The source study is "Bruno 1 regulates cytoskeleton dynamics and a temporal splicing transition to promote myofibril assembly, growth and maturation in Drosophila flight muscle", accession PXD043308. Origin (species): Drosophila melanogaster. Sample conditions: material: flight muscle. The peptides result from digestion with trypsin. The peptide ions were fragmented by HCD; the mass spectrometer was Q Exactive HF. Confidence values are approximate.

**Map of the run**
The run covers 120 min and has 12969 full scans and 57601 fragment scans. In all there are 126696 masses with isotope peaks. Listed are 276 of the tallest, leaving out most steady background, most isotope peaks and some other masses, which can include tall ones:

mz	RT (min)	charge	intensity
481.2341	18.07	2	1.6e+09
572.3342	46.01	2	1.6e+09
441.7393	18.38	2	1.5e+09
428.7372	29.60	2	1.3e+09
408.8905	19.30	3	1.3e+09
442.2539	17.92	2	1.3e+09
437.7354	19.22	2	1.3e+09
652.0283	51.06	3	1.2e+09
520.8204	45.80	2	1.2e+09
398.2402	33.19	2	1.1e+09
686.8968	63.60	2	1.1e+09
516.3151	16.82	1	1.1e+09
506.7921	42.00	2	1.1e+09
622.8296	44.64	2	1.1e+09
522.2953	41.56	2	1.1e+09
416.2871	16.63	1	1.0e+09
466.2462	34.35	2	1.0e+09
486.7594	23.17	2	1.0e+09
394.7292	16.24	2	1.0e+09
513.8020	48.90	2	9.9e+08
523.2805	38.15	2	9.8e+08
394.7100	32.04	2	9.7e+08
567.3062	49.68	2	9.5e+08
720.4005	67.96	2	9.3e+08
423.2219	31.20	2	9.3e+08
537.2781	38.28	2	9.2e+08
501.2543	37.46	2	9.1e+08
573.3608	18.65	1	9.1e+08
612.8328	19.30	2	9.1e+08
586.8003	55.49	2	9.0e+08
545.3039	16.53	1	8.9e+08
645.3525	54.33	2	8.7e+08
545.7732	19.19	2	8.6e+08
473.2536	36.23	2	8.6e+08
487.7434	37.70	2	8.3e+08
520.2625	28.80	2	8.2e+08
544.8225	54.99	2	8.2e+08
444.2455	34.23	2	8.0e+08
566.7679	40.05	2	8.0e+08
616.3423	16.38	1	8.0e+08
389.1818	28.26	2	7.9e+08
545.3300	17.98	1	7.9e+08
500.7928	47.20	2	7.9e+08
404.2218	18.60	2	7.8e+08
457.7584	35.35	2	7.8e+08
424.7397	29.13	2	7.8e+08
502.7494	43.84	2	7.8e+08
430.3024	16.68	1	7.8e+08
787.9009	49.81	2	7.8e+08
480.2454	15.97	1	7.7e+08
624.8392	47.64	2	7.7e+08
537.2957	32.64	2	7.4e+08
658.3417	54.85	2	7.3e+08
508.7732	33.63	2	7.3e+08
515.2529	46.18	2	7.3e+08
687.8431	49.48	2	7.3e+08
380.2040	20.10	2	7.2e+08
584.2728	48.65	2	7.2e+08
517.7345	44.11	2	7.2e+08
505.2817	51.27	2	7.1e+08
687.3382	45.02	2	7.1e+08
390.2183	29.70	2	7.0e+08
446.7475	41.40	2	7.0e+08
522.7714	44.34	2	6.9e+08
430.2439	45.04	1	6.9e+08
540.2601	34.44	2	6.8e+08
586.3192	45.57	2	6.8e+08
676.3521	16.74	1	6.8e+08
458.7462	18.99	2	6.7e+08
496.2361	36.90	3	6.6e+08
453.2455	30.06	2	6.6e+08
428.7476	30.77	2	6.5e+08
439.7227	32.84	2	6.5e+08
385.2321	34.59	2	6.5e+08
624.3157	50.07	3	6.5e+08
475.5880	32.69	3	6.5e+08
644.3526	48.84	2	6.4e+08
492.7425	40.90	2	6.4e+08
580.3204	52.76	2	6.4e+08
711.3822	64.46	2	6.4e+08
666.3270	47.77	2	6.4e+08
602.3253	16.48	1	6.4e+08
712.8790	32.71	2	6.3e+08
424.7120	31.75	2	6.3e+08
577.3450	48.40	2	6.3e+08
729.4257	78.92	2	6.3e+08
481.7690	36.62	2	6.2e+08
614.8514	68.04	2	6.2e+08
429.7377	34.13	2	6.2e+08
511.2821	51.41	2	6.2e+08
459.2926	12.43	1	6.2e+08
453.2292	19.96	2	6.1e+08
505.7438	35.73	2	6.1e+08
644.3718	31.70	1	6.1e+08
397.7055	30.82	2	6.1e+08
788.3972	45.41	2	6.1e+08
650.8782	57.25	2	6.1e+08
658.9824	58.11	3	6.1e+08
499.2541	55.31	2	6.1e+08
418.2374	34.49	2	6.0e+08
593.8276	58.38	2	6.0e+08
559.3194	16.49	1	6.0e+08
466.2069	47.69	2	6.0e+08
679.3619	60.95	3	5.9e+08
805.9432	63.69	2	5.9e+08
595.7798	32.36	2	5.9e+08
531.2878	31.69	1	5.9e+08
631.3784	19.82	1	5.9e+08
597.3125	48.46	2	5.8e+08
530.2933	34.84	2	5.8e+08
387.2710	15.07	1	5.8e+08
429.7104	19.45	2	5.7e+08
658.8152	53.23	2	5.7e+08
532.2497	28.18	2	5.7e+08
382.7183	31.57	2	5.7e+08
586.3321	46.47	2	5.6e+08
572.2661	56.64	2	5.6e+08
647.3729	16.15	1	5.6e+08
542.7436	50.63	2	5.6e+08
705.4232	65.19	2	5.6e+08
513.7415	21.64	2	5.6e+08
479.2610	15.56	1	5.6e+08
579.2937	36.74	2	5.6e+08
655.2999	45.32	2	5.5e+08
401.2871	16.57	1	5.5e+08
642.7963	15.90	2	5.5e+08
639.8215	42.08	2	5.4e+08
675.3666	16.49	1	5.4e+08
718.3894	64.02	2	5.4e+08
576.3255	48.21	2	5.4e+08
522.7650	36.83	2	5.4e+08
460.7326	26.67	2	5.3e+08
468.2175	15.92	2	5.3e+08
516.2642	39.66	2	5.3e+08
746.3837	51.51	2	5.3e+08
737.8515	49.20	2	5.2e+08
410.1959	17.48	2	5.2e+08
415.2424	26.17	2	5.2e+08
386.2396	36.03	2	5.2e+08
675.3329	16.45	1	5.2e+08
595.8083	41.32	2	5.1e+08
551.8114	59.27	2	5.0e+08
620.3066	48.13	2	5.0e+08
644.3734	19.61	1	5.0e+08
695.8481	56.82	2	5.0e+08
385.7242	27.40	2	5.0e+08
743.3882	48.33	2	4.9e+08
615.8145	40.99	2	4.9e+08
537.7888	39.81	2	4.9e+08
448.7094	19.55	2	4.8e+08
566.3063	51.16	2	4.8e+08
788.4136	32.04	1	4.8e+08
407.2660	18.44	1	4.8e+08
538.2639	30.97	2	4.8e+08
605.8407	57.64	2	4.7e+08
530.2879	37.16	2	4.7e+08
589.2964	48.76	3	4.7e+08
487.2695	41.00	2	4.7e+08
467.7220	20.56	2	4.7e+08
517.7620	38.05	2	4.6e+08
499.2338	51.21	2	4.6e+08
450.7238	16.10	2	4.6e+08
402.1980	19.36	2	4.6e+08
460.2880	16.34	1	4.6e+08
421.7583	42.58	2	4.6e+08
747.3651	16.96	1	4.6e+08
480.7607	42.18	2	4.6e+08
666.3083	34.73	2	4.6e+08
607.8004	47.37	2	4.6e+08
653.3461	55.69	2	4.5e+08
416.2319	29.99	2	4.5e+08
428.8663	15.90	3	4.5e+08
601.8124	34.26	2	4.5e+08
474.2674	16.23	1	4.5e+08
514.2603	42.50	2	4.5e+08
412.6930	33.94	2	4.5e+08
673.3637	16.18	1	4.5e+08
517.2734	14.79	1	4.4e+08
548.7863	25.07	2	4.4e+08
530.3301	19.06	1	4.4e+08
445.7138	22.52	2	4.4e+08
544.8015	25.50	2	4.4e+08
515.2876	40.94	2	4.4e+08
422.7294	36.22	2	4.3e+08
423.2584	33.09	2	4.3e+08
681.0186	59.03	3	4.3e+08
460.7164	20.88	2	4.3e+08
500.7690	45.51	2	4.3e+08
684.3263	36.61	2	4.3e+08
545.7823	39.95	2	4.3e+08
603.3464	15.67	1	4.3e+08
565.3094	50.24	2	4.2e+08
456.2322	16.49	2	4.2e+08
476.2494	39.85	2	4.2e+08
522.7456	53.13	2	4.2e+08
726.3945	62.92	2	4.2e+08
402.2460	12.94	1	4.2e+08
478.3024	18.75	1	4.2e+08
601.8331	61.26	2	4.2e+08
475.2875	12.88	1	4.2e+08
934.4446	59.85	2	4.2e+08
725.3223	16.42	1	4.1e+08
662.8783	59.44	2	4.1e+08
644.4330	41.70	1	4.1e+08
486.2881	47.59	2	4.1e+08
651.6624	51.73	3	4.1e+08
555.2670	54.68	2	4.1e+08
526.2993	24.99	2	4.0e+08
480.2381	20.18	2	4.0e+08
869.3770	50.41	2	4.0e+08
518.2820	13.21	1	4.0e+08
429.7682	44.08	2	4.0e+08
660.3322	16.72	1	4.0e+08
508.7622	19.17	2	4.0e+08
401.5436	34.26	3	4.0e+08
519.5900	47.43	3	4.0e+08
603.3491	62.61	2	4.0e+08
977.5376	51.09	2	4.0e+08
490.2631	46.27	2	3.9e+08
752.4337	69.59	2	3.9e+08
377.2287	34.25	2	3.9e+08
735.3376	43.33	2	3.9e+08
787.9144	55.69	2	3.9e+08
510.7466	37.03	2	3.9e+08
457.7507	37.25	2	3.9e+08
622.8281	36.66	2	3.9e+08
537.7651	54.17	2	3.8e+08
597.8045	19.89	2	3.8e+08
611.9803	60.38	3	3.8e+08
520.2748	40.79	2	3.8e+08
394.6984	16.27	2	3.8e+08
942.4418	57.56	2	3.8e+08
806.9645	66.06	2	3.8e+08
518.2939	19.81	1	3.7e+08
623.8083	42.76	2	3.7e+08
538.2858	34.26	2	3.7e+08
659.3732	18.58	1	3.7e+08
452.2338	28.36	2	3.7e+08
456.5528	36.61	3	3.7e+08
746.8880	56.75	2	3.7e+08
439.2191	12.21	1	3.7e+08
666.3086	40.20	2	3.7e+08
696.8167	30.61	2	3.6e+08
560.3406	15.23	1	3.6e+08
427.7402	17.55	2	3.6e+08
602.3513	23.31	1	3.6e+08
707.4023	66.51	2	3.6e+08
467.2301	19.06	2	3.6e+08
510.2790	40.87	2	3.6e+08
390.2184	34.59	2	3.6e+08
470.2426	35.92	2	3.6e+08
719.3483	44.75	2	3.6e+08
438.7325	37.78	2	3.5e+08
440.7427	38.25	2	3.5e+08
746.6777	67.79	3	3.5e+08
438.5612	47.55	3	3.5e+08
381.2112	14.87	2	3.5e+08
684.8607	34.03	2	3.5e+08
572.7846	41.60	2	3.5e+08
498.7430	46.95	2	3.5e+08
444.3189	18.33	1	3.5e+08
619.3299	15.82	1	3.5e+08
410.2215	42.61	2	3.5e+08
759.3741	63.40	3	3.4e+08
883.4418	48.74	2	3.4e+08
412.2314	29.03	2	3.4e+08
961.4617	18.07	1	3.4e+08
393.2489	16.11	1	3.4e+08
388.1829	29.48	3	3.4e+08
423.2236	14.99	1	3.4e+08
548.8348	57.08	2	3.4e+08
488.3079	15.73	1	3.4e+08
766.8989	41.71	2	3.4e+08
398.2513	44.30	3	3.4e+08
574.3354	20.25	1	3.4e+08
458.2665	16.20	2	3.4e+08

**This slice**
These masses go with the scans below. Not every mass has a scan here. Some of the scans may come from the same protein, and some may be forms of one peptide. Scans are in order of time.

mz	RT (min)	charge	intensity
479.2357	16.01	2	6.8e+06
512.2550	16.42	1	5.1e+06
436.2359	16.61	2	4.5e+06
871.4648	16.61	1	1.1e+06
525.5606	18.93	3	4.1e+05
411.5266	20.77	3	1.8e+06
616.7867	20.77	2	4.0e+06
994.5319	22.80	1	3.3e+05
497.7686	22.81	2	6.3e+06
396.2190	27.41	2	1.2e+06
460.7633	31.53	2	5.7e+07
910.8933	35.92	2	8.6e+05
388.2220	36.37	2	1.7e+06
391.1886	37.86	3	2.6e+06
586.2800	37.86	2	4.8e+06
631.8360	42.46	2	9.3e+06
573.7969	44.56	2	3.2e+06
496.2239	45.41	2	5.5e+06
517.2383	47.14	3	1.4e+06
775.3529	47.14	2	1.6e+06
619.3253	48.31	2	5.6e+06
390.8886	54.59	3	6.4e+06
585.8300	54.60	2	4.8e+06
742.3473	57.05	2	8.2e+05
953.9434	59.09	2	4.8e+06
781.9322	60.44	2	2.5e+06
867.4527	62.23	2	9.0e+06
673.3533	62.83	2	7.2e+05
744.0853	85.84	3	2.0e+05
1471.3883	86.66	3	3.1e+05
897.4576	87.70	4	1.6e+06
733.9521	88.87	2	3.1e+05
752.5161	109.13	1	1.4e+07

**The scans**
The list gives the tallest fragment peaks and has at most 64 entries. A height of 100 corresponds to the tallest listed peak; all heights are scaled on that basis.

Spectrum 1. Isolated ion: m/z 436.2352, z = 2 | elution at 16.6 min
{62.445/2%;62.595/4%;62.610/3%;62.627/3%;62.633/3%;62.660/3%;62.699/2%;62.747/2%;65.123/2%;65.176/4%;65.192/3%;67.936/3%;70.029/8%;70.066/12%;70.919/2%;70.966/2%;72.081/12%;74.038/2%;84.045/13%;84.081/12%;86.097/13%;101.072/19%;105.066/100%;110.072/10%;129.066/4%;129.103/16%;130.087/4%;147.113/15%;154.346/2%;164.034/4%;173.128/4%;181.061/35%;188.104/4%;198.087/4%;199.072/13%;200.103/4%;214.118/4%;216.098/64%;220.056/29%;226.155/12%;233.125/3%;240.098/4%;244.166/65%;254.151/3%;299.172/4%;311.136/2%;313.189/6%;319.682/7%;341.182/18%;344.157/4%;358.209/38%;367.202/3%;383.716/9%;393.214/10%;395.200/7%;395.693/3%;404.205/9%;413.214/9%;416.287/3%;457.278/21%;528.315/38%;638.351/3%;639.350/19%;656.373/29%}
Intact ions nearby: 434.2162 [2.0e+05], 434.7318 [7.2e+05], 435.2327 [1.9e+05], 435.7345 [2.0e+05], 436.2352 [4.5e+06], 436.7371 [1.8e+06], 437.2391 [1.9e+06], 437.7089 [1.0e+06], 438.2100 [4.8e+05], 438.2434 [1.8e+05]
Best hit: SQQAVNPK
Certainty: high, 99%
Runners-up: none
Ion assignments: y1+ 147.113, y2+ 244.166, y3+ 358.209, y4+ 457.278, y5+ 528.315, y6+ 656.373, b2+ 216.098, b3+ 344.157, y1-H2O+ 129.103, y1-NH3+ 130.087, y2-H2O+ 226.155, y3-NH3+ 341.182, y6-NH3+ 639.350, b2-H2O+ 198.087, b2-NH3+ 199.072, a2+ 188.104, int. QA 200.103, int. VN 214.118, int. QAV 299.172, int. QAVN 413.214, P immonium 70.066, V immonium 72.081, Q-NH3 immonium 84.045, K-NH3 immonium 84.081, Q immonium 101.072

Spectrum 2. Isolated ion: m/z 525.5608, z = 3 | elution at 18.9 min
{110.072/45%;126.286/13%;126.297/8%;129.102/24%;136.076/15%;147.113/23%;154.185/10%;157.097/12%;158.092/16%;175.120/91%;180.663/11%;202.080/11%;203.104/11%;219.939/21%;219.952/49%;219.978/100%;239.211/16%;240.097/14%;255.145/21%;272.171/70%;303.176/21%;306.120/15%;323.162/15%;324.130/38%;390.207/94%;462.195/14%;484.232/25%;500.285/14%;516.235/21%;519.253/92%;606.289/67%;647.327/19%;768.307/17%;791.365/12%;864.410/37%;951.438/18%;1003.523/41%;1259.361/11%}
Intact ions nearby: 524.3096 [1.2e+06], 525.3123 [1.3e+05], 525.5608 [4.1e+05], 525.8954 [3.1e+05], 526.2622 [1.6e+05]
Best hit: GEHISDENSSESGAR
Certainty: high, 99%
Runners-up: none
Ion assignments: y1+ 175.120, y3+ 303.176, y4+ 390.207, y5+ 519.253, y6+ 606.289, b3+ 324.130, b7+ 768.307, y1-NH3+ 158.092, b3-H2O+ 306.120, int. NS 202.080, H immonium 110.072

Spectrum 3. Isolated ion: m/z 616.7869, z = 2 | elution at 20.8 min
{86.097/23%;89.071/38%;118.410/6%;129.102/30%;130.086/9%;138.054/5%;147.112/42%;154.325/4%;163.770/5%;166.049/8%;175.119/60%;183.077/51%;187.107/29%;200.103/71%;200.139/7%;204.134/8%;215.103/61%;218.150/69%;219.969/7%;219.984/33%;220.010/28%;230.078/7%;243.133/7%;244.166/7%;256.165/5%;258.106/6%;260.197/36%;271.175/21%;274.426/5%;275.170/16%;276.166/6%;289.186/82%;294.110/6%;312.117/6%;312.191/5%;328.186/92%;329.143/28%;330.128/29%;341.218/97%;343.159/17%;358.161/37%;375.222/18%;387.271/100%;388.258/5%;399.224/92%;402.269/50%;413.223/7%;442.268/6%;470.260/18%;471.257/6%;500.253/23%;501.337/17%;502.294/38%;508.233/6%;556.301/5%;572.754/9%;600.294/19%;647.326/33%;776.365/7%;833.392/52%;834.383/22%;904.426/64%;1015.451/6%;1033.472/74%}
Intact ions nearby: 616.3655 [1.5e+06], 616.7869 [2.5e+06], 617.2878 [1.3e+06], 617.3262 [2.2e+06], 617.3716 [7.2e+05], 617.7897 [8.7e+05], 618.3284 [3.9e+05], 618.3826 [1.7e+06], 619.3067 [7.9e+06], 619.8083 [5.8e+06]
Best hit: AQEAGEFSHTR
Certainty: high, 99%
Runners-up: none
Ion assignments: y1+ 175.119, y2+ 276.166, y3+ 413.223, y4+ 500.253, y5+ 647.326, y6+ 776.365, y7+ 833.392, y8+ 904.426, y9+ 1033.472, b2+ 200.103, b3+ 329.143, y9-H2O+ 1015.451, y9-H2O++ 508.233, y10-NH3++ 572.754, b2-NH3+ 183.077, b3-NH3+ 312.117, int. EAG 258.106

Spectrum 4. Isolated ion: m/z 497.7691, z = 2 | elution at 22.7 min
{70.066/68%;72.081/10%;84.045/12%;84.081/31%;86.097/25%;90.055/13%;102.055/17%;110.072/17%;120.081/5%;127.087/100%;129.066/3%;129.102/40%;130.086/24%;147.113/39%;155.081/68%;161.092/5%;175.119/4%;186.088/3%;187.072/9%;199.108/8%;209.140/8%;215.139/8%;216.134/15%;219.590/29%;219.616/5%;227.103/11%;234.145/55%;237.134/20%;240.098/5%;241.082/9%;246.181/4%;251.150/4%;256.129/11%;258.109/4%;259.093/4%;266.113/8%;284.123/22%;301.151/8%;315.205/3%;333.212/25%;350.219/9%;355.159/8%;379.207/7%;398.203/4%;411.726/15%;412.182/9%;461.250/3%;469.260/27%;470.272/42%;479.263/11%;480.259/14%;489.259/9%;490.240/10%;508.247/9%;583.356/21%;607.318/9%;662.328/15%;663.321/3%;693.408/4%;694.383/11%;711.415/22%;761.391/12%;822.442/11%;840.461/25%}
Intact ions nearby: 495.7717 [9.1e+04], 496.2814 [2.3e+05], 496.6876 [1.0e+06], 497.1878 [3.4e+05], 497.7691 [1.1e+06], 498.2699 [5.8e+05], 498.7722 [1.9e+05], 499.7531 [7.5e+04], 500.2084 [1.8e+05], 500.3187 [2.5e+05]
Best hit: GPEQIHVSK
Certainty: high, 99%
Runners-up: none
Ion assignments: y1+ 147.113, y2+ 234.145, y3+ 333.212, y4+ 470.272, y5+ 583.356, y6+ 711.415, y7+ 840.461, y8++ 469.260, b2+ 155.081, b3+ 284.123, b4+ 412.182, b6+ 662.328, b7+ 761.391, y1-H2O+ 129.102, y1-NH3+ 130.086, y2-H2O+ 216.134, y3-H2O+ 315.205, y6-H2O+ 693.408, y6-NH3+ 694.383, y7-H2O+ 822.442, y7-H2O++ 411.726, b3-H2O+ 266.113, a2+ 127.087, a3+ 256.129, precursor-NH3++ 489.259, int. PE-CO 199.108, int. HV-CO 209.140, int. PE 227.103, int. HV 237.134, int. EQ-H2O 240.098, int. IH 251.150, int. EQ 258.109, int. IHV 350.219, int. PEQ 355.159, int. QIH 379.207, int. EQIH 508.247, P immonium 70.066, V immonium 72.081, E-H2O immonium 84.045, K-NH3 immonium 84.081, L/I immonium 86.097, E immonium 102.055, H immonium 110.072

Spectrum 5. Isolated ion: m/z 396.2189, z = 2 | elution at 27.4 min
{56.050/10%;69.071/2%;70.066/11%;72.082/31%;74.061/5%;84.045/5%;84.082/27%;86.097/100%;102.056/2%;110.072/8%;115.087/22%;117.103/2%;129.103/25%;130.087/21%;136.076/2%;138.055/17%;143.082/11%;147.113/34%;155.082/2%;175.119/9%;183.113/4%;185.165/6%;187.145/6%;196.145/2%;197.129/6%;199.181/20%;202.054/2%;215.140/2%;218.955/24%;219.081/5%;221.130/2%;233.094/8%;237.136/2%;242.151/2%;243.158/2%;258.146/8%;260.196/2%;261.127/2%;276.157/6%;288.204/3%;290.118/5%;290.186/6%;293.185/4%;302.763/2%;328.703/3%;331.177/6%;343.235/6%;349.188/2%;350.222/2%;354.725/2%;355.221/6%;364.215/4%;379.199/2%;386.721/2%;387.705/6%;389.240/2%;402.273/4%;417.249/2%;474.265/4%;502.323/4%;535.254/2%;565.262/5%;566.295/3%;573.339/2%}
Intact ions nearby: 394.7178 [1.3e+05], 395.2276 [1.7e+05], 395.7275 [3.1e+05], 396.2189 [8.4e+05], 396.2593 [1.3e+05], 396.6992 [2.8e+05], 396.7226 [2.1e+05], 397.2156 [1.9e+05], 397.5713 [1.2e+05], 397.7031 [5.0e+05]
Best hit: AAM[Oxidation]LLEK
Certainty: high, 99%
Runners-up: none
Ion assignments: y1+ 147.113, y2+ 276.157, y3+ 389.240, y4+ 502.323, b2+ 143.082, b3+ 290.118, y1-H2O+ 129.103, y1-NH3+ 130.087, y2-H2O+ 258.146, a2+ 115.087, precursor-NH3++ 387.705, int. AM[Oxidation] 219.081, int. M[Oxidation]L 261.127, E-H2O immonium 84.045, K-NH3 immonium 84.082, L/I immonium 86.097, E immonium 102.056

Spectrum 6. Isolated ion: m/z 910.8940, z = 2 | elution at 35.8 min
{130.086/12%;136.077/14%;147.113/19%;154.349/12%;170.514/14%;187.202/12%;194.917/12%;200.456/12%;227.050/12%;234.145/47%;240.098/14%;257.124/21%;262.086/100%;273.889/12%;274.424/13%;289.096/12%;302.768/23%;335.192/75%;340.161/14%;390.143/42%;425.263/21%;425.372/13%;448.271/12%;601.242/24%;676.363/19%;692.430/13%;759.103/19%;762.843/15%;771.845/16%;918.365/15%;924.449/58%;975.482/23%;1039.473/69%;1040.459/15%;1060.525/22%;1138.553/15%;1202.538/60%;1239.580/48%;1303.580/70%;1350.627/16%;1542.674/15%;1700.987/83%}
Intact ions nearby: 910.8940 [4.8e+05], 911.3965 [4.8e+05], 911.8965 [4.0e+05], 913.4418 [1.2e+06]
Best hit: TC[Carbamidomethyl]QQTYDTM[Oxidation]NNLTSK
Certainty: high, 99%
Runners-up: none
Ion assignments: y1+ 147.113, y2+ 234.145, y3+ 335.192, y4+ 448.271, y6+ 676.363, y8+ 924.449, y9+ 1039.473, y10+ 1202.538, y11+ 1303.580, b2+ 262.086, b3+ 390.143, y1-NH3+ 130.086, y11-CH4SO+ 1239.580, y13-NH3+ 1542.674, y13-NH3++ 771.845, b5-H2O+ 601.242, int. QQ 257.124, int. C[Carbamidomethyl]Q 289.096, Y immonium 136.077

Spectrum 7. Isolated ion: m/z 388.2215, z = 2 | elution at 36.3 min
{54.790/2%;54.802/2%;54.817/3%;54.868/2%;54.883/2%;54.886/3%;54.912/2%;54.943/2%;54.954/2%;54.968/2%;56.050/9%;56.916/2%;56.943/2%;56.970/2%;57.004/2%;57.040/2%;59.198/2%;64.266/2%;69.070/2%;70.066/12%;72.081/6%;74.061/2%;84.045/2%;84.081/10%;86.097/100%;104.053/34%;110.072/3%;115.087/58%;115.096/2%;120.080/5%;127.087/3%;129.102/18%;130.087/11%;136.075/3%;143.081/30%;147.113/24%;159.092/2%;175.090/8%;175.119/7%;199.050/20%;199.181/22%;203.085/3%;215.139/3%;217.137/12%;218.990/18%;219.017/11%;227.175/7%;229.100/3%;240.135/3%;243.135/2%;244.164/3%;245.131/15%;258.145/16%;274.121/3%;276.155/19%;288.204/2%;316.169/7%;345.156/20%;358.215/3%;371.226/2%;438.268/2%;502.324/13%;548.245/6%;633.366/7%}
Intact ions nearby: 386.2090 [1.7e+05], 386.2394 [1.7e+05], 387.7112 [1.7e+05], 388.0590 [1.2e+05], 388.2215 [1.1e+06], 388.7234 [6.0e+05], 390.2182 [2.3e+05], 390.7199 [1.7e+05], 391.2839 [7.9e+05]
Against scan 5, the neutral mass is about 15.99 Da lighter. Recurring here: scan 5's b2+, y1+, y2+ and y4+. Moved by the same mass: scan 5's b3+ to 274.121.
Best hit: AAMLLEK
Certainty: fairly high, 90%
Runners-up: none
Ion assignments: y1+ 147.113, y2+ 276.155, y4+ 502.324, y5+ 633.366, b2+ 143.081, b3+ 274.121, y1-H2O+ 129.102, y1-NH3+ 130.087, y2-H2O+ 258.145, y3-H2O+ 371.226, a2+ 115.087, int. AM-CO 175.090, int. LL-CO 199.181, int. AM 203.085, int. LE-CO 215.139, int. ML-CO 217.137, int. LL 227.175, int. LE 243.135, int. ML 245.131, int. AML 316.169, int. MLL 358.215, E-H2O immonium 84.045, K-NH3 immonium 84.081, L/I immonium 86.097, M immonium 104.053

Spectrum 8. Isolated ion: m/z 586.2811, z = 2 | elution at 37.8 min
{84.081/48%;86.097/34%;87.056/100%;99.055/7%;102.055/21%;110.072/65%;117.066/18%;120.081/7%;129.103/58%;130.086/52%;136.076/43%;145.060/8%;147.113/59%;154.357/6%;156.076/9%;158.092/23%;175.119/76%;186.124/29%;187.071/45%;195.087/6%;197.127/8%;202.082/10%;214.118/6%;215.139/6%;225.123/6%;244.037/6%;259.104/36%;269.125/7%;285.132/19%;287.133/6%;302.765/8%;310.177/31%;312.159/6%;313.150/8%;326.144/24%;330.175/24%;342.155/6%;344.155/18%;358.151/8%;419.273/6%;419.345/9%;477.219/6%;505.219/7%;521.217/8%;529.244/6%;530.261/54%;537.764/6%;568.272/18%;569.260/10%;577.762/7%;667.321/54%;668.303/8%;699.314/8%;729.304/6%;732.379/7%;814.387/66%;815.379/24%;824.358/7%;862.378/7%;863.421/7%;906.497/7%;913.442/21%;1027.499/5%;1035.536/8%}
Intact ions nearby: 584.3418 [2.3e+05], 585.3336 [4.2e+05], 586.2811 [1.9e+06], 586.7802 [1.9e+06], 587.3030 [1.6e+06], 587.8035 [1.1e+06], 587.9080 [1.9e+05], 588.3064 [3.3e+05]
Best hit: GSNVFHGYYK
Certainty: high, 99%
Runners-up: none
Ion assignments: y1+ 147.113, y2+ 310.177, y4+ 530.261, y5+ 667.321, y6+ 814.387, y8+ 1027.499, b2+ 145.060, b3+ 259.104, b7+ 699.314, b8+ 862.378, y1-H2O+ 129.103, y1-NH3+ 130.086, a2+ 117.066, precursor-NH3++ 577.762, int. NV-CO 186.124, int. HG 195.087, int. SN 202.082, int. NV 214.118, int. FH 285.132, int. FHG 342.155, int. HGY 358.151, int. FHGY 505.219, int. HGYY 521.217, K-NH3 immonium 84.081, N immonium 87.056, H immonium 110.072, F immonium 120.081, Y immonium 136.076

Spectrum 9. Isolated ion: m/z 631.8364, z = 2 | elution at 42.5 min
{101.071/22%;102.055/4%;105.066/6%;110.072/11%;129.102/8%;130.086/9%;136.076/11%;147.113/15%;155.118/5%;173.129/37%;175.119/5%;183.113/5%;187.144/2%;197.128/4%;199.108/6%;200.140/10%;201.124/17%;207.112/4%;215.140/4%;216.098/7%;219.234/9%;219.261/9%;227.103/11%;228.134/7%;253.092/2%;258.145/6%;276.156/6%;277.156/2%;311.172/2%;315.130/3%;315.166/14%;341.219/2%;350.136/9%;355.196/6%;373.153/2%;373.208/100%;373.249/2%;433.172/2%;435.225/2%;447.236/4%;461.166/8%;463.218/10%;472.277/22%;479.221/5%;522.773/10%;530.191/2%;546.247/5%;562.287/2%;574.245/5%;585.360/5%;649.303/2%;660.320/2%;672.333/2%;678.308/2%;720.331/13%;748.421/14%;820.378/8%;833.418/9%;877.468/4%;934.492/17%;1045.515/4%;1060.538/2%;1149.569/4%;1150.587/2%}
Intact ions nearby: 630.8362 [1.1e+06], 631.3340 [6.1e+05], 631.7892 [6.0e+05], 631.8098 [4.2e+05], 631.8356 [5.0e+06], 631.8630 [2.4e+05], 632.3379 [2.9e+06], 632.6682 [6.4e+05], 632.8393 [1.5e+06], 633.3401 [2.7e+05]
Best hit: LSQGEYIVPEK
Certainty: high, 99%
Runners-up: none
Ion assignments: y1+ 147.113, y2+ 276.156, y3+ 373.208, y4+ 472.277, y5+ 585.360, y6+ 748.421, y7+ 877.468, y8+ 934.492, b2+ 201.124, b6+ 678.308, y1-H2O+ 129.102, y1-NH3+ 130.086, y2-H2O+ 258.145, y3-H2O+ 355.196, y9-NH3+ 1045.515, y9-H2O++ 522.773, b2-H2O+ 183.113, b3-H2O+ 311.172, a2+ 173.129, int. VP 197.128, int. PE-CO 199.108, int. SQ 216.098, int. PE 227.103, int. YI 277.156, int. QGE 315.130, int. GEY 350.136, int. GEYI 463.218, Q immonium 101.071, E immonium 102.055, Y immonium 136.076

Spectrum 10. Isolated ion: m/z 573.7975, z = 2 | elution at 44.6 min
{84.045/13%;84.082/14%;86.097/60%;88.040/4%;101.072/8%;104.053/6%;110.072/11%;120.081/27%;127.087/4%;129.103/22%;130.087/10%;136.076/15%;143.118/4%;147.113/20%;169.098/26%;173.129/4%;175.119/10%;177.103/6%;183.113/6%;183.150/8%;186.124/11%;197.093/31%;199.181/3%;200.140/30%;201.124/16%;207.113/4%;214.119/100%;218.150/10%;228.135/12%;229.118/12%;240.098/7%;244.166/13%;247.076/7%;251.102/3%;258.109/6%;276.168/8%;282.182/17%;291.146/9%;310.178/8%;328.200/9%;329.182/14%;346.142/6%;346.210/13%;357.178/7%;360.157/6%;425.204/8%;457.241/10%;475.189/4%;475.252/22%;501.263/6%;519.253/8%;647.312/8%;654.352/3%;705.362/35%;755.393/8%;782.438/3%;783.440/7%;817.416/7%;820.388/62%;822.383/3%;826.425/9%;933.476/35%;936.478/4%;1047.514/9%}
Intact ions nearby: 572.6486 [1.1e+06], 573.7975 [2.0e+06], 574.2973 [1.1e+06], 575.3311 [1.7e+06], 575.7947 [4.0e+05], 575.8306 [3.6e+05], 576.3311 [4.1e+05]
Best hit: VNIDMVEQAK
Certainty: high, 99%
Runners-up: none
Ion assignments: y1+ 147.113, y2+ 218.150, y3+ 346.210, y4+ 475.252, y6+ 705.362, y7+ 820.388, y8+ 933.476, y9+ 1047.514, b2+ 214.119, y1-H2O+ 129.103, y1-NH3+ 130.087, y2-H2O+ 200.140, y2-NH3+ 201.124, y3-H2O+ 328.200, y3-NH3+ 329.182, y4-H2O+ 457.241, b2-NH3+ 197.093, b3-NH3+ 310.178, b4-NH3+ 425.204, a2+ 186.124, int. NI 228.135, int. ID 229.118, int. EQ-H2O 240.098, int. DM 247.076, int. EQ 258.109, int. DMV 346.142, int. VEQ 357.178, int. IDM 360.157, int. DMVE 475.189, E-H2O immonium 84.045, K-NH3 immonium 84.082, L/I immonium 86.097, D immonium 88.040, Q immonium 101.072, M immonium 104.053

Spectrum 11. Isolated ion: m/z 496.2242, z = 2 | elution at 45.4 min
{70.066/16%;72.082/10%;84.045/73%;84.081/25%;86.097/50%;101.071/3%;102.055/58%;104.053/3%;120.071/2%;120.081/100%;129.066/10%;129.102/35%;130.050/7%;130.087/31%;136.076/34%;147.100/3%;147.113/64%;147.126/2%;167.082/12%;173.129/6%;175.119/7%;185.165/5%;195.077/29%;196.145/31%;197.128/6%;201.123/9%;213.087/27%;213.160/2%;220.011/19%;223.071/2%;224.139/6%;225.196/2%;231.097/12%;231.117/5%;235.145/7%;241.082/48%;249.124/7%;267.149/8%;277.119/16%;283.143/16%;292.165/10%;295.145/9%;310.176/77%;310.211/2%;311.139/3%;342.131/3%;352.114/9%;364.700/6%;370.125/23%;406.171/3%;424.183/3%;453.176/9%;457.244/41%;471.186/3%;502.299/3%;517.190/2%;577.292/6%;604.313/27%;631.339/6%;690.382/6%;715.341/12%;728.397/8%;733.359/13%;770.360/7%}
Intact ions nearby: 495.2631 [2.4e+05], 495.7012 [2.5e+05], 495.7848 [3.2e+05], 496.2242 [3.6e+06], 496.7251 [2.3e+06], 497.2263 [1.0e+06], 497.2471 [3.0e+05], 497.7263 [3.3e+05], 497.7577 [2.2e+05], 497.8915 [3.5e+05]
Best hit: EEEFFYK
Certainty: high, 99%
Runners-up: none
Ion assignments: y1+ 147.113, y2+ 310.176, y3+ 457.244, y4+ 604.313, y5+ 733.359, y1-H2O+ 129.102, y1-NH3+ 130.087, y2-H2O+ 292.165, y5-H2O+ 715.341, b2-H2O+ 241.082, b3-H2O+ 370.125, b4-H2O+ 517.190, a1+ 102.055, a2+ 231.097, int. EF-CO 249.124, int. FF-CO 267.149, int. EF 277.119, int. FY-CO 283.143, int. FF 295.145, int. FY 311.139, E-H2O immonium 84.045, K-NH3 immonium 84.081, F immonium 120.081, Y immonium 136.076

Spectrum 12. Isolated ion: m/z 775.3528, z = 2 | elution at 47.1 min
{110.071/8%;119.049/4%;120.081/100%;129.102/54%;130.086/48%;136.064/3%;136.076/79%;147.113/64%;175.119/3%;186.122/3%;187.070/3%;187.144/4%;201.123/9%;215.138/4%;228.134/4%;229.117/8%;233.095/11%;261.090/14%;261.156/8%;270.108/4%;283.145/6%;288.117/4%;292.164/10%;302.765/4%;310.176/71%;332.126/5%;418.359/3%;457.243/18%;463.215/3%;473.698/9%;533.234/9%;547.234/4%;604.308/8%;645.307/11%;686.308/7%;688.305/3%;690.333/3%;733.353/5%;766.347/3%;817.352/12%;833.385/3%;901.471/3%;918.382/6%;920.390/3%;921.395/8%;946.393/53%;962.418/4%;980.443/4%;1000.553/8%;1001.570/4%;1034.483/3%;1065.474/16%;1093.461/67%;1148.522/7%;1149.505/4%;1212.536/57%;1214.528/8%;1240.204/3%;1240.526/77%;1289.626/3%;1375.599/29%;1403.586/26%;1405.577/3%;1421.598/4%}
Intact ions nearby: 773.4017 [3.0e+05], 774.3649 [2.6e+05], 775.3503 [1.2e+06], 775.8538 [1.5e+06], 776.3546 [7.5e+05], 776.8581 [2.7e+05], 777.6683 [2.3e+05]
Against scan 11, this peptide measures about 558.26 Da heavier. The peaks in common include that scan's y1+, y2+, y3+, y4+ and y5+.
Best hit: MEAAREEEFFYK
Certainty: high, 99%
Runners-up: none
Ion assignments: y1+ 147.113, y2+ 310.176, y3+ 457.243, y4+ 604.308, y5+ 733.353, y10+ 1289.626, y10++ 645.307, b2+ 261.090, b3+ 332.126, b6+ 688.305, b7+ 817.352, b8+ 946.393, b8++ 473.698, b9+ 1093.461, b9++ 547.234, b10+ 1240.526, b11+ 1403.586, y1-H2O+ 129.102, y1-NH3+ 130.086, y2-H2O+ 292.164, a2+ 233.095, a10+ 1212.536, a11+ 1375.599, precursor-H2O++ 766.347, F immonium 120.081, Y immonium 136.076

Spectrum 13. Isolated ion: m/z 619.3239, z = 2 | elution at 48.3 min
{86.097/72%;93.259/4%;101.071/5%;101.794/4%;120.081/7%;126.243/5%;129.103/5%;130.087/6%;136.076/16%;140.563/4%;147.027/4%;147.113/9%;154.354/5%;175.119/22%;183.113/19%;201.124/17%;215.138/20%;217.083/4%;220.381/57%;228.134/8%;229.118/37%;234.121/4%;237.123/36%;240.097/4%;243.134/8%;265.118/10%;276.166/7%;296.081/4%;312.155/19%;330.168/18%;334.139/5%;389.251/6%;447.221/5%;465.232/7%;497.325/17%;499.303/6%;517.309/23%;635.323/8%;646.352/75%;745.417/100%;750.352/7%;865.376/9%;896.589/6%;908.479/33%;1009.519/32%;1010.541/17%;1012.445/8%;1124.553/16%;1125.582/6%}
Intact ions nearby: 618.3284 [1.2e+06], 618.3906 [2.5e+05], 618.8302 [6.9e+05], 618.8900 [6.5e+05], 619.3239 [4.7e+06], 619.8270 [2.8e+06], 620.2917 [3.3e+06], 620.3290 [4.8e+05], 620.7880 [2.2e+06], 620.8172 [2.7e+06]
Best hit: LDTYVEQITR
Certainty: high, 99%
Runners-up: none
Ion assignments: y1+ 175.119, y2+ 276.166, y3+ 389.251, y4+ 517.309, y5+ 646.352, y6+ 745.417, y7+ 908.479, y8+ 1009.519, y9+ 1124.553, b2+ 229.118, b3+ 330.168, y4-H2O+ 499.303, b3-H2O+ 312.155, a2+ 201.124, int. IT 215.138, int. DT 217.083, int. TY-CO 237.123, int. TY 265.118, L/I immonium 86.097, Q immonium 101.071, Y immonium 136.076
Probable co-eluting peptide: LNFDDNAQFR [z=2] - b2+ 228.134, y5+ 635.323, y6+ 750.352, y7+ 865.376, y8+ 1012.445

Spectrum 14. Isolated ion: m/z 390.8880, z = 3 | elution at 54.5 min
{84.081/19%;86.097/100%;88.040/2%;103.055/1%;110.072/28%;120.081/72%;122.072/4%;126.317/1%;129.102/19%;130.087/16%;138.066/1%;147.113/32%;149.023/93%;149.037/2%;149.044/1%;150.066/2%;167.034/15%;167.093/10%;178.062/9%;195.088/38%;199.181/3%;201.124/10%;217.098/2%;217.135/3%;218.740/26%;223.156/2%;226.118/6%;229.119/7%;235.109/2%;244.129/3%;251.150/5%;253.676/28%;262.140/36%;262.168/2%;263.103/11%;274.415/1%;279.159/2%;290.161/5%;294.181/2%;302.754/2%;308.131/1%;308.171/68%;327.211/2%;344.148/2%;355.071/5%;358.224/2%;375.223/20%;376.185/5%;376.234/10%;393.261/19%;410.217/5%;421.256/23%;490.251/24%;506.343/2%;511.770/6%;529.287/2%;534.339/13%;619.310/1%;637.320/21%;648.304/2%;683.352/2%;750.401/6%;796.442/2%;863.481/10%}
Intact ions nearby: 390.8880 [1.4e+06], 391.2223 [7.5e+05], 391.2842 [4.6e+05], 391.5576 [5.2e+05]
Best hit: LGHLIFDLDK
Certainty: high, 99%
Runners-up: none
Ion assignments: y1+ 147.113, y2+ 262.140, y3+ 375.223, y4+ 490.251, y5+ 637.320, y6+ 750.401, y7+ 863.481, y9++ 529.287, b3+ 308.171, b4+ 421.256, b5+ 534.339, b7+ 796.442, y1-H2O+ 129.102, y1-NH3+ 130.087, y2-H2O+ 244.129, y5-H2O+ 619.310, b3-H2O+ 290.161, a4+ 393.261, a5+ 506.343, int. GH-CO 167.093, int. GH 195.088, int. DL-CO 201.124, int. HL-CO 223.156, int. DL 229.119, int. FD-CO 235.109, int. HL 251.150, int. FD 263.103, int. DLD 344.148, int. IFD 376.185, K-NH3 immonium 84.081, L/I immonium 86.097, D immonium 88.040, H immonium 110.072, F immonium 120.081

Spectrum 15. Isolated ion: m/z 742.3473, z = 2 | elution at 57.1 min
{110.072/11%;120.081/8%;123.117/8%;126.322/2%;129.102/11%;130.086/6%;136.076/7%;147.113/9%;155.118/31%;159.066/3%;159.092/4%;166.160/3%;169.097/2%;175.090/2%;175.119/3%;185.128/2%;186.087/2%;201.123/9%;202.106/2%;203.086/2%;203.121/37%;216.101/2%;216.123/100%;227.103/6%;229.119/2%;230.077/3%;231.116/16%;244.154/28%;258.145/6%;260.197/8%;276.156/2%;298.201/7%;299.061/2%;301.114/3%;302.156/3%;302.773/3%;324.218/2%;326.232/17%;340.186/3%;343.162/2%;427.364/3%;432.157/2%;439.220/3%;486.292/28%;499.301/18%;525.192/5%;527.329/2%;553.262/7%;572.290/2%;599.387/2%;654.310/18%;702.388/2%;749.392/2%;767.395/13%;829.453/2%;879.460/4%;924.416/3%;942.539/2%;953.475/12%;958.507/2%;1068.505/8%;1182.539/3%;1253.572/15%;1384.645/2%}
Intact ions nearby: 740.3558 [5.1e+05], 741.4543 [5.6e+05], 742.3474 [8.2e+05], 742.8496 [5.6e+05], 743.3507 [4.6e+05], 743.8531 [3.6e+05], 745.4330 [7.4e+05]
Best hit: VMANDWLTNYEK
Certainty: high, 99%
Runners-up: none
Ion assignments: y1+ 147.113, y2+ 276.156, y3+ 439.220, y4+ 553.262, y5+ 654.310, y6+ 767.395, y7+ 953.475, y8+ 1068.505, y9+ 1182.539, y10+ 1253.572, b2+ 231.116, b3+ 302.156, y1-H2O+ 129.102, y1-NH3+ 130.086, y2-H2O+ 258.145, y6-H2O+ 749.392, a2+ 203.121, int. AND 301.114, int. MAND 432.157, Y immonium 136.076, W immonium 159.092

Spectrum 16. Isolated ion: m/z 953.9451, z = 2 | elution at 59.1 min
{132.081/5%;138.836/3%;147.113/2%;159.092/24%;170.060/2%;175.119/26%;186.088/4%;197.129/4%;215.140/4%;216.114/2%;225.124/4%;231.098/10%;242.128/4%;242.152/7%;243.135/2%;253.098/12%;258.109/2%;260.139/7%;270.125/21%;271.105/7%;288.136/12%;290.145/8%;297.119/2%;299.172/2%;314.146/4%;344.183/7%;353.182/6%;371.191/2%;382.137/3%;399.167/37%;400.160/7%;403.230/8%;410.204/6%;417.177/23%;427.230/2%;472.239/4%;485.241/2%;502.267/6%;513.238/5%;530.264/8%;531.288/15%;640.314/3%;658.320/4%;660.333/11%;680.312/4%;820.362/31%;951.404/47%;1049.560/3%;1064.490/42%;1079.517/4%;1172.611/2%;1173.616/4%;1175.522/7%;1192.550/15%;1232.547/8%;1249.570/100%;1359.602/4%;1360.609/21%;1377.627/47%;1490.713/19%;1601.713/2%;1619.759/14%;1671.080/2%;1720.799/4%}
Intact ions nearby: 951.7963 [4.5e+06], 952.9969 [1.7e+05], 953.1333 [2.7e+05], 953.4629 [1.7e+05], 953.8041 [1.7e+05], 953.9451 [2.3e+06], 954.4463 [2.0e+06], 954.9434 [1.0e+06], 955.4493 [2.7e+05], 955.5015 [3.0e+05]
Best hit: WTELQGQLMC[Carbamidomethyl]EQLDR
Certainty: high, 99%
Runners-up: none
Ion assignments: y1+ 175.119, y2+ 290.145, y3+ 403.230, y4+ 531.288, y5+ 660.333, y6+ 820.362, y7+ 951.404, y8+ 1064.490, y9+ 1192.550, y10+ 1249.570, y11+ 1377.627, y12+ 1490.713, y13+ 1619.759, y14+ 1720.799, b2+ 288.136, b3+ 417.177, b4+ 530.264, b5+ 658.320, y9-NH3+ 1175.522, y10-NH3+ 1232.547, y11-H2O+ 1359.602, y11-NH3+ 1360.609, y11-H2O++ 680.312, b2-H2O+ 270.125, b3-H2O+ 399.167, b5-H2O+ 640.314, a2+ 260.139, a4+ 502.267, int. QG 186.088, int. EL-CO 215.140, int. EL-H2O 225.124, int. TE 231.098, int. LQ 242.152, int. EL 243.135, int. EQ 258.109, int. LQG 299.172, int. QGQ 314.146, int. TEL 344.183, int. ELQ-H2O 353.182, int. ELQ 371.191, int. LQGQ 427.230, int. TELQ 472.239, W immonium 159.092

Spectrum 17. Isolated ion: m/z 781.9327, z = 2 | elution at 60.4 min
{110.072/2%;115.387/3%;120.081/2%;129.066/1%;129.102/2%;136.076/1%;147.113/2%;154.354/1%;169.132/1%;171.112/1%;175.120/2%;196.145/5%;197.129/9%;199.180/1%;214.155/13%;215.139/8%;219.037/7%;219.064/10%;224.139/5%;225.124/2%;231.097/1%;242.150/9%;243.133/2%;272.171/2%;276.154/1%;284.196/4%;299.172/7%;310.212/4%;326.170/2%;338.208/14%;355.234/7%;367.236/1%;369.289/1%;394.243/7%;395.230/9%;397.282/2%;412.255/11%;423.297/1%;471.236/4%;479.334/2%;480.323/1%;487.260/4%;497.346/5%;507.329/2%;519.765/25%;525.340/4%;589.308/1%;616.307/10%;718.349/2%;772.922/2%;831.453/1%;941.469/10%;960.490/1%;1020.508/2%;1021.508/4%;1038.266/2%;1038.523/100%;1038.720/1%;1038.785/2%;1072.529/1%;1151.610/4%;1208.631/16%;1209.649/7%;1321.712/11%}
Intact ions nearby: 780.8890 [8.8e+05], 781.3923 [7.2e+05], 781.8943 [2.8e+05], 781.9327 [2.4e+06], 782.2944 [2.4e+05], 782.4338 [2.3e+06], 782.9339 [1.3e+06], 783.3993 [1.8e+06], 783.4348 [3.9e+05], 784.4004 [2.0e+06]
Best hit: QLLGLPPLDESQPR
Certainty: high, 99%
Runners-up: none
Ion assignments: y1+ 175.120, y2+ 272.171, y4+ 487.260, y5+ 616.307, y8+ 941.469, y8++ 471.236, y9+ 1038.523, y9++ 519.765, y10+ 1151.610, y11+ 1208.631, y12+ 1321.712, b2+ 242.150, b3+ 355.234, b4+ 412.255, b5+ 525.340, y9-H2O+ 1020.508, b2-H2O+ 224.139, b2-NH3+ 225.124, b3-NH3+ 338.208, b4-H2O+ 394.243, b4-NH3+ 395.230, b5-H2O+ 507.329, a2+ 214.155, a5+ 497.346, precursor-H2O++ 772.922, int. LG 171.112, int. LLG 284.196, int. PLD 326.170, int. LLGL 397.282

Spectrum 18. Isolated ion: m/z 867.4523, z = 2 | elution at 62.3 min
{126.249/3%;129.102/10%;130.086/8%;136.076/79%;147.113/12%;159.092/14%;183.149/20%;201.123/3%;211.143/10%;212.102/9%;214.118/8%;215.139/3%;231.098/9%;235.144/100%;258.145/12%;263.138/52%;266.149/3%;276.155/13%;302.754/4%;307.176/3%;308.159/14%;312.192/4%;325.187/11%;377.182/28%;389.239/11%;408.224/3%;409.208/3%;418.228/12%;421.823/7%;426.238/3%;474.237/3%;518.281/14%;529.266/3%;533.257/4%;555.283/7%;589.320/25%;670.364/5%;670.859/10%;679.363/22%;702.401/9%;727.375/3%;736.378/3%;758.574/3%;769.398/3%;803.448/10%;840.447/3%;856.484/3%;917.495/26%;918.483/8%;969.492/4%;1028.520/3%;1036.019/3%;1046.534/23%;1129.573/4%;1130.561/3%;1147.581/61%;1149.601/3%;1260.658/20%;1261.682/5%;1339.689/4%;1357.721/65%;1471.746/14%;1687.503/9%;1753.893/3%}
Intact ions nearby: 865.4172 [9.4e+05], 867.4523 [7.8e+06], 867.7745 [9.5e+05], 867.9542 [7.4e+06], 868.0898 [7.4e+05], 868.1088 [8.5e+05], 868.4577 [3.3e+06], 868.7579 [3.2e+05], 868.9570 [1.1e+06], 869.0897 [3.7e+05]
Best hit: YVNPLTENTLAEIEK
Certainty: high, 99%
Runners-up: none
Ion assignments: y1+ 147.113, y2+ 276.155, y3+ 389.239, y4+ 518.281, y5+ 589.320, y6+ 702.401, y7+ 803.448, y8+ 917.495, y9+ 1046.534, y10+ 1147.581, y11+ 1260.658, y12+ 1357.721, y12++ 679.363, y13+ 1471.746, y13++ 736.378, b2+ 263.138, b3+ 377.182, b4+ 474.237, y1-H2O+ 129.102, y1-NH3+ 130.086, y2-H2O+ 258.145, y9-H2O+ 1028.520, y10-H2O+ 1129.573, y10-NH3+ 1130.561, y12-NH3++ 670.859, y13-H2O++ 727.375, b6-H2O+ 670.364, a2+ 235.144, int. PL-CO 183.149, int. PL 211.143, int. NP 212.102, int. VN 214.118, int. LT 215.139, int. TE 231.098, int. PLT 312.192, int. NPL 325.187, Y immonium 136.076

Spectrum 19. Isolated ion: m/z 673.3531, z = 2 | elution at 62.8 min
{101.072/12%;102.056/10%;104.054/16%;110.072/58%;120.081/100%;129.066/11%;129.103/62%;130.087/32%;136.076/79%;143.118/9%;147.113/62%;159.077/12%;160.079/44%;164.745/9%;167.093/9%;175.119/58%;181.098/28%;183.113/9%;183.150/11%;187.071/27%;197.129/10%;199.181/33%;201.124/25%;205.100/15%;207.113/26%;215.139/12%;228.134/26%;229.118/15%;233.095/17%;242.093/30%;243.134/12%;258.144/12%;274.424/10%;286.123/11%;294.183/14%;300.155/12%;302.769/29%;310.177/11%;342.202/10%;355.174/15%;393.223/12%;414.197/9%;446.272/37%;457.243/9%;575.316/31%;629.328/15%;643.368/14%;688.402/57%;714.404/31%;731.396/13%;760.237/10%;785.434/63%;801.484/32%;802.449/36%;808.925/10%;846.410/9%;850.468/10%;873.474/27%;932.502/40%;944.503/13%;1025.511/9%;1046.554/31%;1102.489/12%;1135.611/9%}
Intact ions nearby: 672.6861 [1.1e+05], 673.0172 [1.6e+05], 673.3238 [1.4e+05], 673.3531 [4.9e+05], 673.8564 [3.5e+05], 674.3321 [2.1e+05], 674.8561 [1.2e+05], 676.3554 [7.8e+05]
Best hit: DALNFAAHIAFR
Certainty: high, 99%
Runners-up: none
Ion assignments: y1+ 175.119, y3+ 393.223, y5+ 643.368, y6+ 714.404, y7+ 785.434, y8+ 932.502, y9+ 1046.554, b2+ 187.071, b3+ 300.155, b4+ 414.197, a2+ 159.077, H immonium 110.072, F immonium 120.081

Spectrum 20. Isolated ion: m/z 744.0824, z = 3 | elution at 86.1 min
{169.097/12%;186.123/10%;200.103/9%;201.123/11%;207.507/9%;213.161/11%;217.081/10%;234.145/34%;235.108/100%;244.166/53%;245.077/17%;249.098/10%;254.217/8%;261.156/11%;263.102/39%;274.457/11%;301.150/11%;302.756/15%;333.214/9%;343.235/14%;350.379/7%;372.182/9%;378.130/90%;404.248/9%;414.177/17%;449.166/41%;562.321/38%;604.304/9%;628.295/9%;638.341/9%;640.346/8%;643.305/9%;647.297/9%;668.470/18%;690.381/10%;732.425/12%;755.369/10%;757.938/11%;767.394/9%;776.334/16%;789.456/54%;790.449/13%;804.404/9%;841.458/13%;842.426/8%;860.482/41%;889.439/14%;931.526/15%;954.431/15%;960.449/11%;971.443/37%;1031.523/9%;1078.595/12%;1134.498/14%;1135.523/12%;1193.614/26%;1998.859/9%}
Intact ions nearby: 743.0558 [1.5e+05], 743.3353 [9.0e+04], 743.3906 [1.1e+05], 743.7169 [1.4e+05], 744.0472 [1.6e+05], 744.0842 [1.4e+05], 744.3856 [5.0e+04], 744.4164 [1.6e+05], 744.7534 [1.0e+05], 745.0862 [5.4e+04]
Best hit: EHFILDSEYLTTLLVIVPK
Certainty: fairly high, 90%
Runners-up: none
Ion assignments: y2+ 244.166, y3+ 343.235, y6+ 668.470, b3+ 414.177, b5+ 640.346, b6+ 755.369, b8+ 971.443, b9+ 1134.498, b2-H2O+ 249.098

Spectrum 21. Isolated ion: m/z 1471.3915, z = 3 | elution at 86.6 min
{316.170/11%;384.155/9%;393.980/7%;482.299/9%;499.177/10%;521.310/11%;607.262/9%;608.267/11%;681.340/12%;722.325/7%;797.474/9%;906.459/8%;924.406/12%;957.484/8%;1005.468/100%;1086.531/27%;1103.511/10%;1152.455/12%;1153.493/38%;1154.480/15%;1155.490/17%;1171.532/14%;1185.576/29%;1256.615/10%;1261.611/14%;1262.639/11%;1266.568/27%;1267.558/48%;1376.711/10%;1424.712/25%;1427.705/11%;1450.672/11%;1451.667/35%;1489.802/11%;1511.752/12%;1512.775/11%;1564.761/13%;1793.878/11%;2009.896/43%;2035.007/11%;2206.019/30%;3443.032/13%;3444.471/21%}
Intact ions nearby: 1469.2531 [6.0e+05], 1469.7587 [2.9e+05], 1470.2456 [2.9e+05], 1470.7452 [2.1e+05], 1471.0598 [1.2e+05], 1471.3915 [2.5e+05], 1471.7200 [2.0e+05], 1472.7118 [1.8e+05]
Best hit: M[Oxidation]AIPTIGIVDSNC[Carbamidomethyl]NPNLITYPVPGNDDSPAAVELYC[Carbamidomethyl]NLFK picked at isotope +3
Certainty: very low, 35%
Runners-up: MAIP[Oxidation]TIGIVDSNC[Carbamidomethyl]NPNLITYPVPGNDDSPAAVELYC[Carbamidomethyl]NLFK picked at isotope +3, very low, 25%; MAIPTIGIVDSNC[Carbamidomethyl]NP[Oxidation]NLITYPVPGNDDSPAAVELYC[Carbamidomethyl]NLFK picked at isotope +3, very low, 20%
Localization is not certain.
Ion assignments (top candidate): y4+ 521.310, y5+ 681.340, y7+ 957.484, y8+ 1086.531, y9+ 1185.576, y10+ 1256.615, y12+ 1424.712, y13+ 1511.752, y18+ 2009.896, y18++ 1005.468, y20+ 2206.019, y20++ 1103.511, int. PGNDD 499.177

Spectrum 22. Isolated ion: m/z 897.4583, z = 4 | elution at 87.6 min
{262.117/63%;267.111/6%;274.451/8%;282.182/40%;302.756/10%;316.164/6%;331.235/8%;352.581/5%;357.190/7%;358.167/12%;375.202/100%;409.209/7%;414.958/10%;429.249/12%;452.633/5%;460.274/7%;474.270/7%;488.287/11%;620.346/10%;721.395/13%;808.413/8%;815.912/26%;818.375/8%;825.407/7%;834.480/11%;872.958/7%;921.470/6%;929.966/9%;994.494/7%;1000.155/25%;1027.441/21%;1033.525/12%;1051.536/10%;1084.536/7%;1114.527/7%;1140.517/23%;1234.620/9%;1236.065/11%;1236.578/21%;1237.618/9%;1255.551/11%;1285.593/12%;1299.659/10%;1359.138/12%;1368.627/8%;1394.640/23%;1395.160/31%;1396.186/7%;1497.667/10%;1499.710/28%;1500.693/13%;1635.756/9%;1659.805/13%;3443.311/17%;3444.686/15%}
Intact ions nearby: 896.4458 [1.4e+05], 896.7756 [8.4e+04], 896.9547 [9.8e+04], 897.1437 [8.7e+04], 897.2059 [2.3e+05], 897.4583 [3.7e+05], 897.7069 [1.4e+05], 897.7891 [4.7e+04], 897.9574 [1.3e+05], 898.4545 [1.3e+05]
Best hit: NFILVPIAFVNEHIETLHELDIEYC[Carbamidomethyl]DELAK picked at isotope +2
Certainty: high, 99%
Runners-up: none
Ion assignments: y3+ 331.235, y4+ 460.274, y8+ 1027.441, y9+ 1140.517, y10+ 1255.551, y11+ 1368.627, y12+ 1497.667, y18++ 1114.527, y20++ 1236.065, y21++ 1285.593, y22++ 1359.138, y23++ 1394.640, y25++ 1499.710, y25+++ 1000.155, b2+ 262.117, b3+ 375.202, b4+ 488.287, b3-H2O+ 357.190, int. PIA 282.182, int. PIAF 429.249

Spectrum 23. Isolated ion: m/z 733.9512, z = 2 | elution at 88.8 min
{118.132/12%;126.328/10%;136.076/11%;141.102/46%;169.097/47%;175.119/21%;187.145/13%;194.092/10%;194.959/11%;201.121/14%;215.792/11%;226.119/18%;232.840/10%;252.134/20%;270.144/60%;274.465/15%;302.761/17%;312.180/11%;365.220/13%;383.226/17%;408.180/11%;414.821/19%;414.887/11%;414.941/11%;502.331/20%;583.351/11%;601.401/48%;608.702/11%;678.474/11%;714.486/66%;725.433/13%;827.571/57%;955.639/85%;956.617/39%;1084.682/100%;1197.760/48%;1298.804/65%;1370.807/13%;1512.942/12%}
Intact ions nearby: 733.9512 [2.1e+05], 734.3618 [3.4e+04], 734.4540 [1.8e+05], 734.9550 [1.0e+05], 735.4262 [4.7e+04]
Best hit: PATLEQLIVLLTR
Certainty: high, 99%
Runners-up: none
Ion assignments: y1+ 175.119, y4+ 502.331, y5+ 601.401, y6+ 714.486, y7+ 827.571, y8+ 955.639, y9+ 1084.682, y10+ 1197.760, y11+ 1298.804, b2+ 169.097, b3+ 270.144, b4+ 383.226, b3-H2O+ 252.134, b4-H2O+ 365.220, a2+ 141.102, precursor-NH3++ 725.433

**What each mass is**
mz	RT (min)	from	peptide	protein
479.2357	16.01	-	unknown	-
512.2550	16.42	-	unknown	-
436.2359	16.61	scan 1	SQQAVNPK	FeCh
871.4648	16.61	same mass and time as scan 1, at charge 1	SQQAVNPK	FeCh
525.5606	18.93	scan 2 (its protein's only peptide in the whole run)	GEHISDENSSESGAR	GEO04055p1 (Q9VZE2) (rests on one peptide)
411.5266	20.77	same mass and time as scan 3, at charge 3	AQEAGEFSHTR	mRpS2
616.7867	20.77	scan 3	AQEAGEFSHTR	mRpS2
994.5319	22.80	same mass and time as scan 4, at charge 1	GPEQIHVSK	ACSL1
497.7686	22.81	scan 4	GPEQIHVSK	ACSL1
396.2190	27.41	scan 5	AAM[Oxidation]LLEK	ACSL1
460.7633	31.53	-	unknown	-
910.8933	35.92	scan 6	TC[Carbamidomethyl]QQTYDTM[Oxidation]NNLTSK	Vha44
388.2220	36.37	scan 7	AAMLLEK	ACSL1
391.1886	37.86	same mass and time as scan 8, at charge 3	GSNVFHGYYK	ACSL1
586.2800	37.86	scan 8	GSNVFHGYYK	ACSL1
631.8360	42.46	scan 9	LSQGEYIVPEK	ACSL1
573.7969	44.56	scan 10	VNIDMVEQAK	Vha44
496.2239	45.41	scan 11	EEEFFYK	ATP synthase F1 subunit epsilon (E1JGT3)
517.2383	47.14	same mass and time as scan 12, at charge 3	MEAAREEEFFYK	ATP synthase F1 subunit epsilon (E1JGT3)
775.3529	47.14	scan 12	MEAAREEEFFYK	ATP synthase F1 subunit epsilon (E1JGT3)
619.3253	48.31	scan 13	LDTYVEQITR	Vha44
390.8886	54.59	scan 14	LGHLIFDLDK	mRpS2
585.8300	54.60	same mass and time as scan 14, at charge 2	LGHLIFDLDK	mRpS2
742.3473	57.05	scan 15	VMANDWLTNYEK	Vha44
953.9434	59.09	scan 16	WTELQGQLMC[Carbamidomethyl]EQLDR	FeCh
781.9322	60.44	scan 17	QLLGLPPLDESQPR	mRpS2
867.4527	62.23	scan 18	YVNPLTENTLAEIEK	FeCh
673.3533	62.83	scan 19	DALNFAAHIAFR	mRpS2
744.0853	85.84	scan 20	EHFILDSEYLTTLLVIVPK	Vha44
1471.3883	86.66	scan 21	M[Oxidation]AIPTIGIVDSNC[Carbamidomethyl]NPNLITYPVPGNDDSPAAVELYC[Carbamidomethyl]NLFK picked at isotope +3 (only a guess)	mRpS2, if the peptide is right
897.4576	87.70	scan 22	NFILVPIAFVNEHIETLHELDIEYC[Carbamidomethyl]DELAK picked at isotope +2	FeCh
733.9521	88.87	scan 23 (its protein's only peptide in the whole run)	PATLEQLIVLLTR	Lsd-1 (rests on one peptide)
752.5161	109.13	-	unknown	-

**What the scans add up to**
- Scans 1, 16, 18 and 22: 4 peptides of Ferrochelatase, mitochondrial (FeCh, Q9V9S8). These scans cover residues 95-109, 125-139, 289-318 and 351-358 of its 384 residues.
- Scans 3, 14, 17 and 19: 4 peptides of Small ribosomal subunit protein uS2m (mRpS2, Q8MSS7). These scans cover residues 90-99, 106-117, 138-148 and 245-258 of its 264 residues. Scan 21 may belong here too.
- Scans 4, 5, 7, 8 and 9: 4 peptides of Long-chain-fatty-acid--CoA ligase (ACSL1, M9PCX4). These scans cover residues 37-45, 179-185, 481-490 and 531-541 of its 666 residues.
- Scans 6, 10, 13, 15 and 20: 5 peptides of V-type proton ATPase subunit C (Vha44, Q9V7N5). These scans cover residues 15-29, 62-71, 622-652 and 826-835 of its 836 residues.
- Scans 11 and 12: 2 peptides of ATP synthase F1 subunit epsilon (Dmel\CG34423, E1JGT3). These scans cover residues 51-62 of its 85 residues.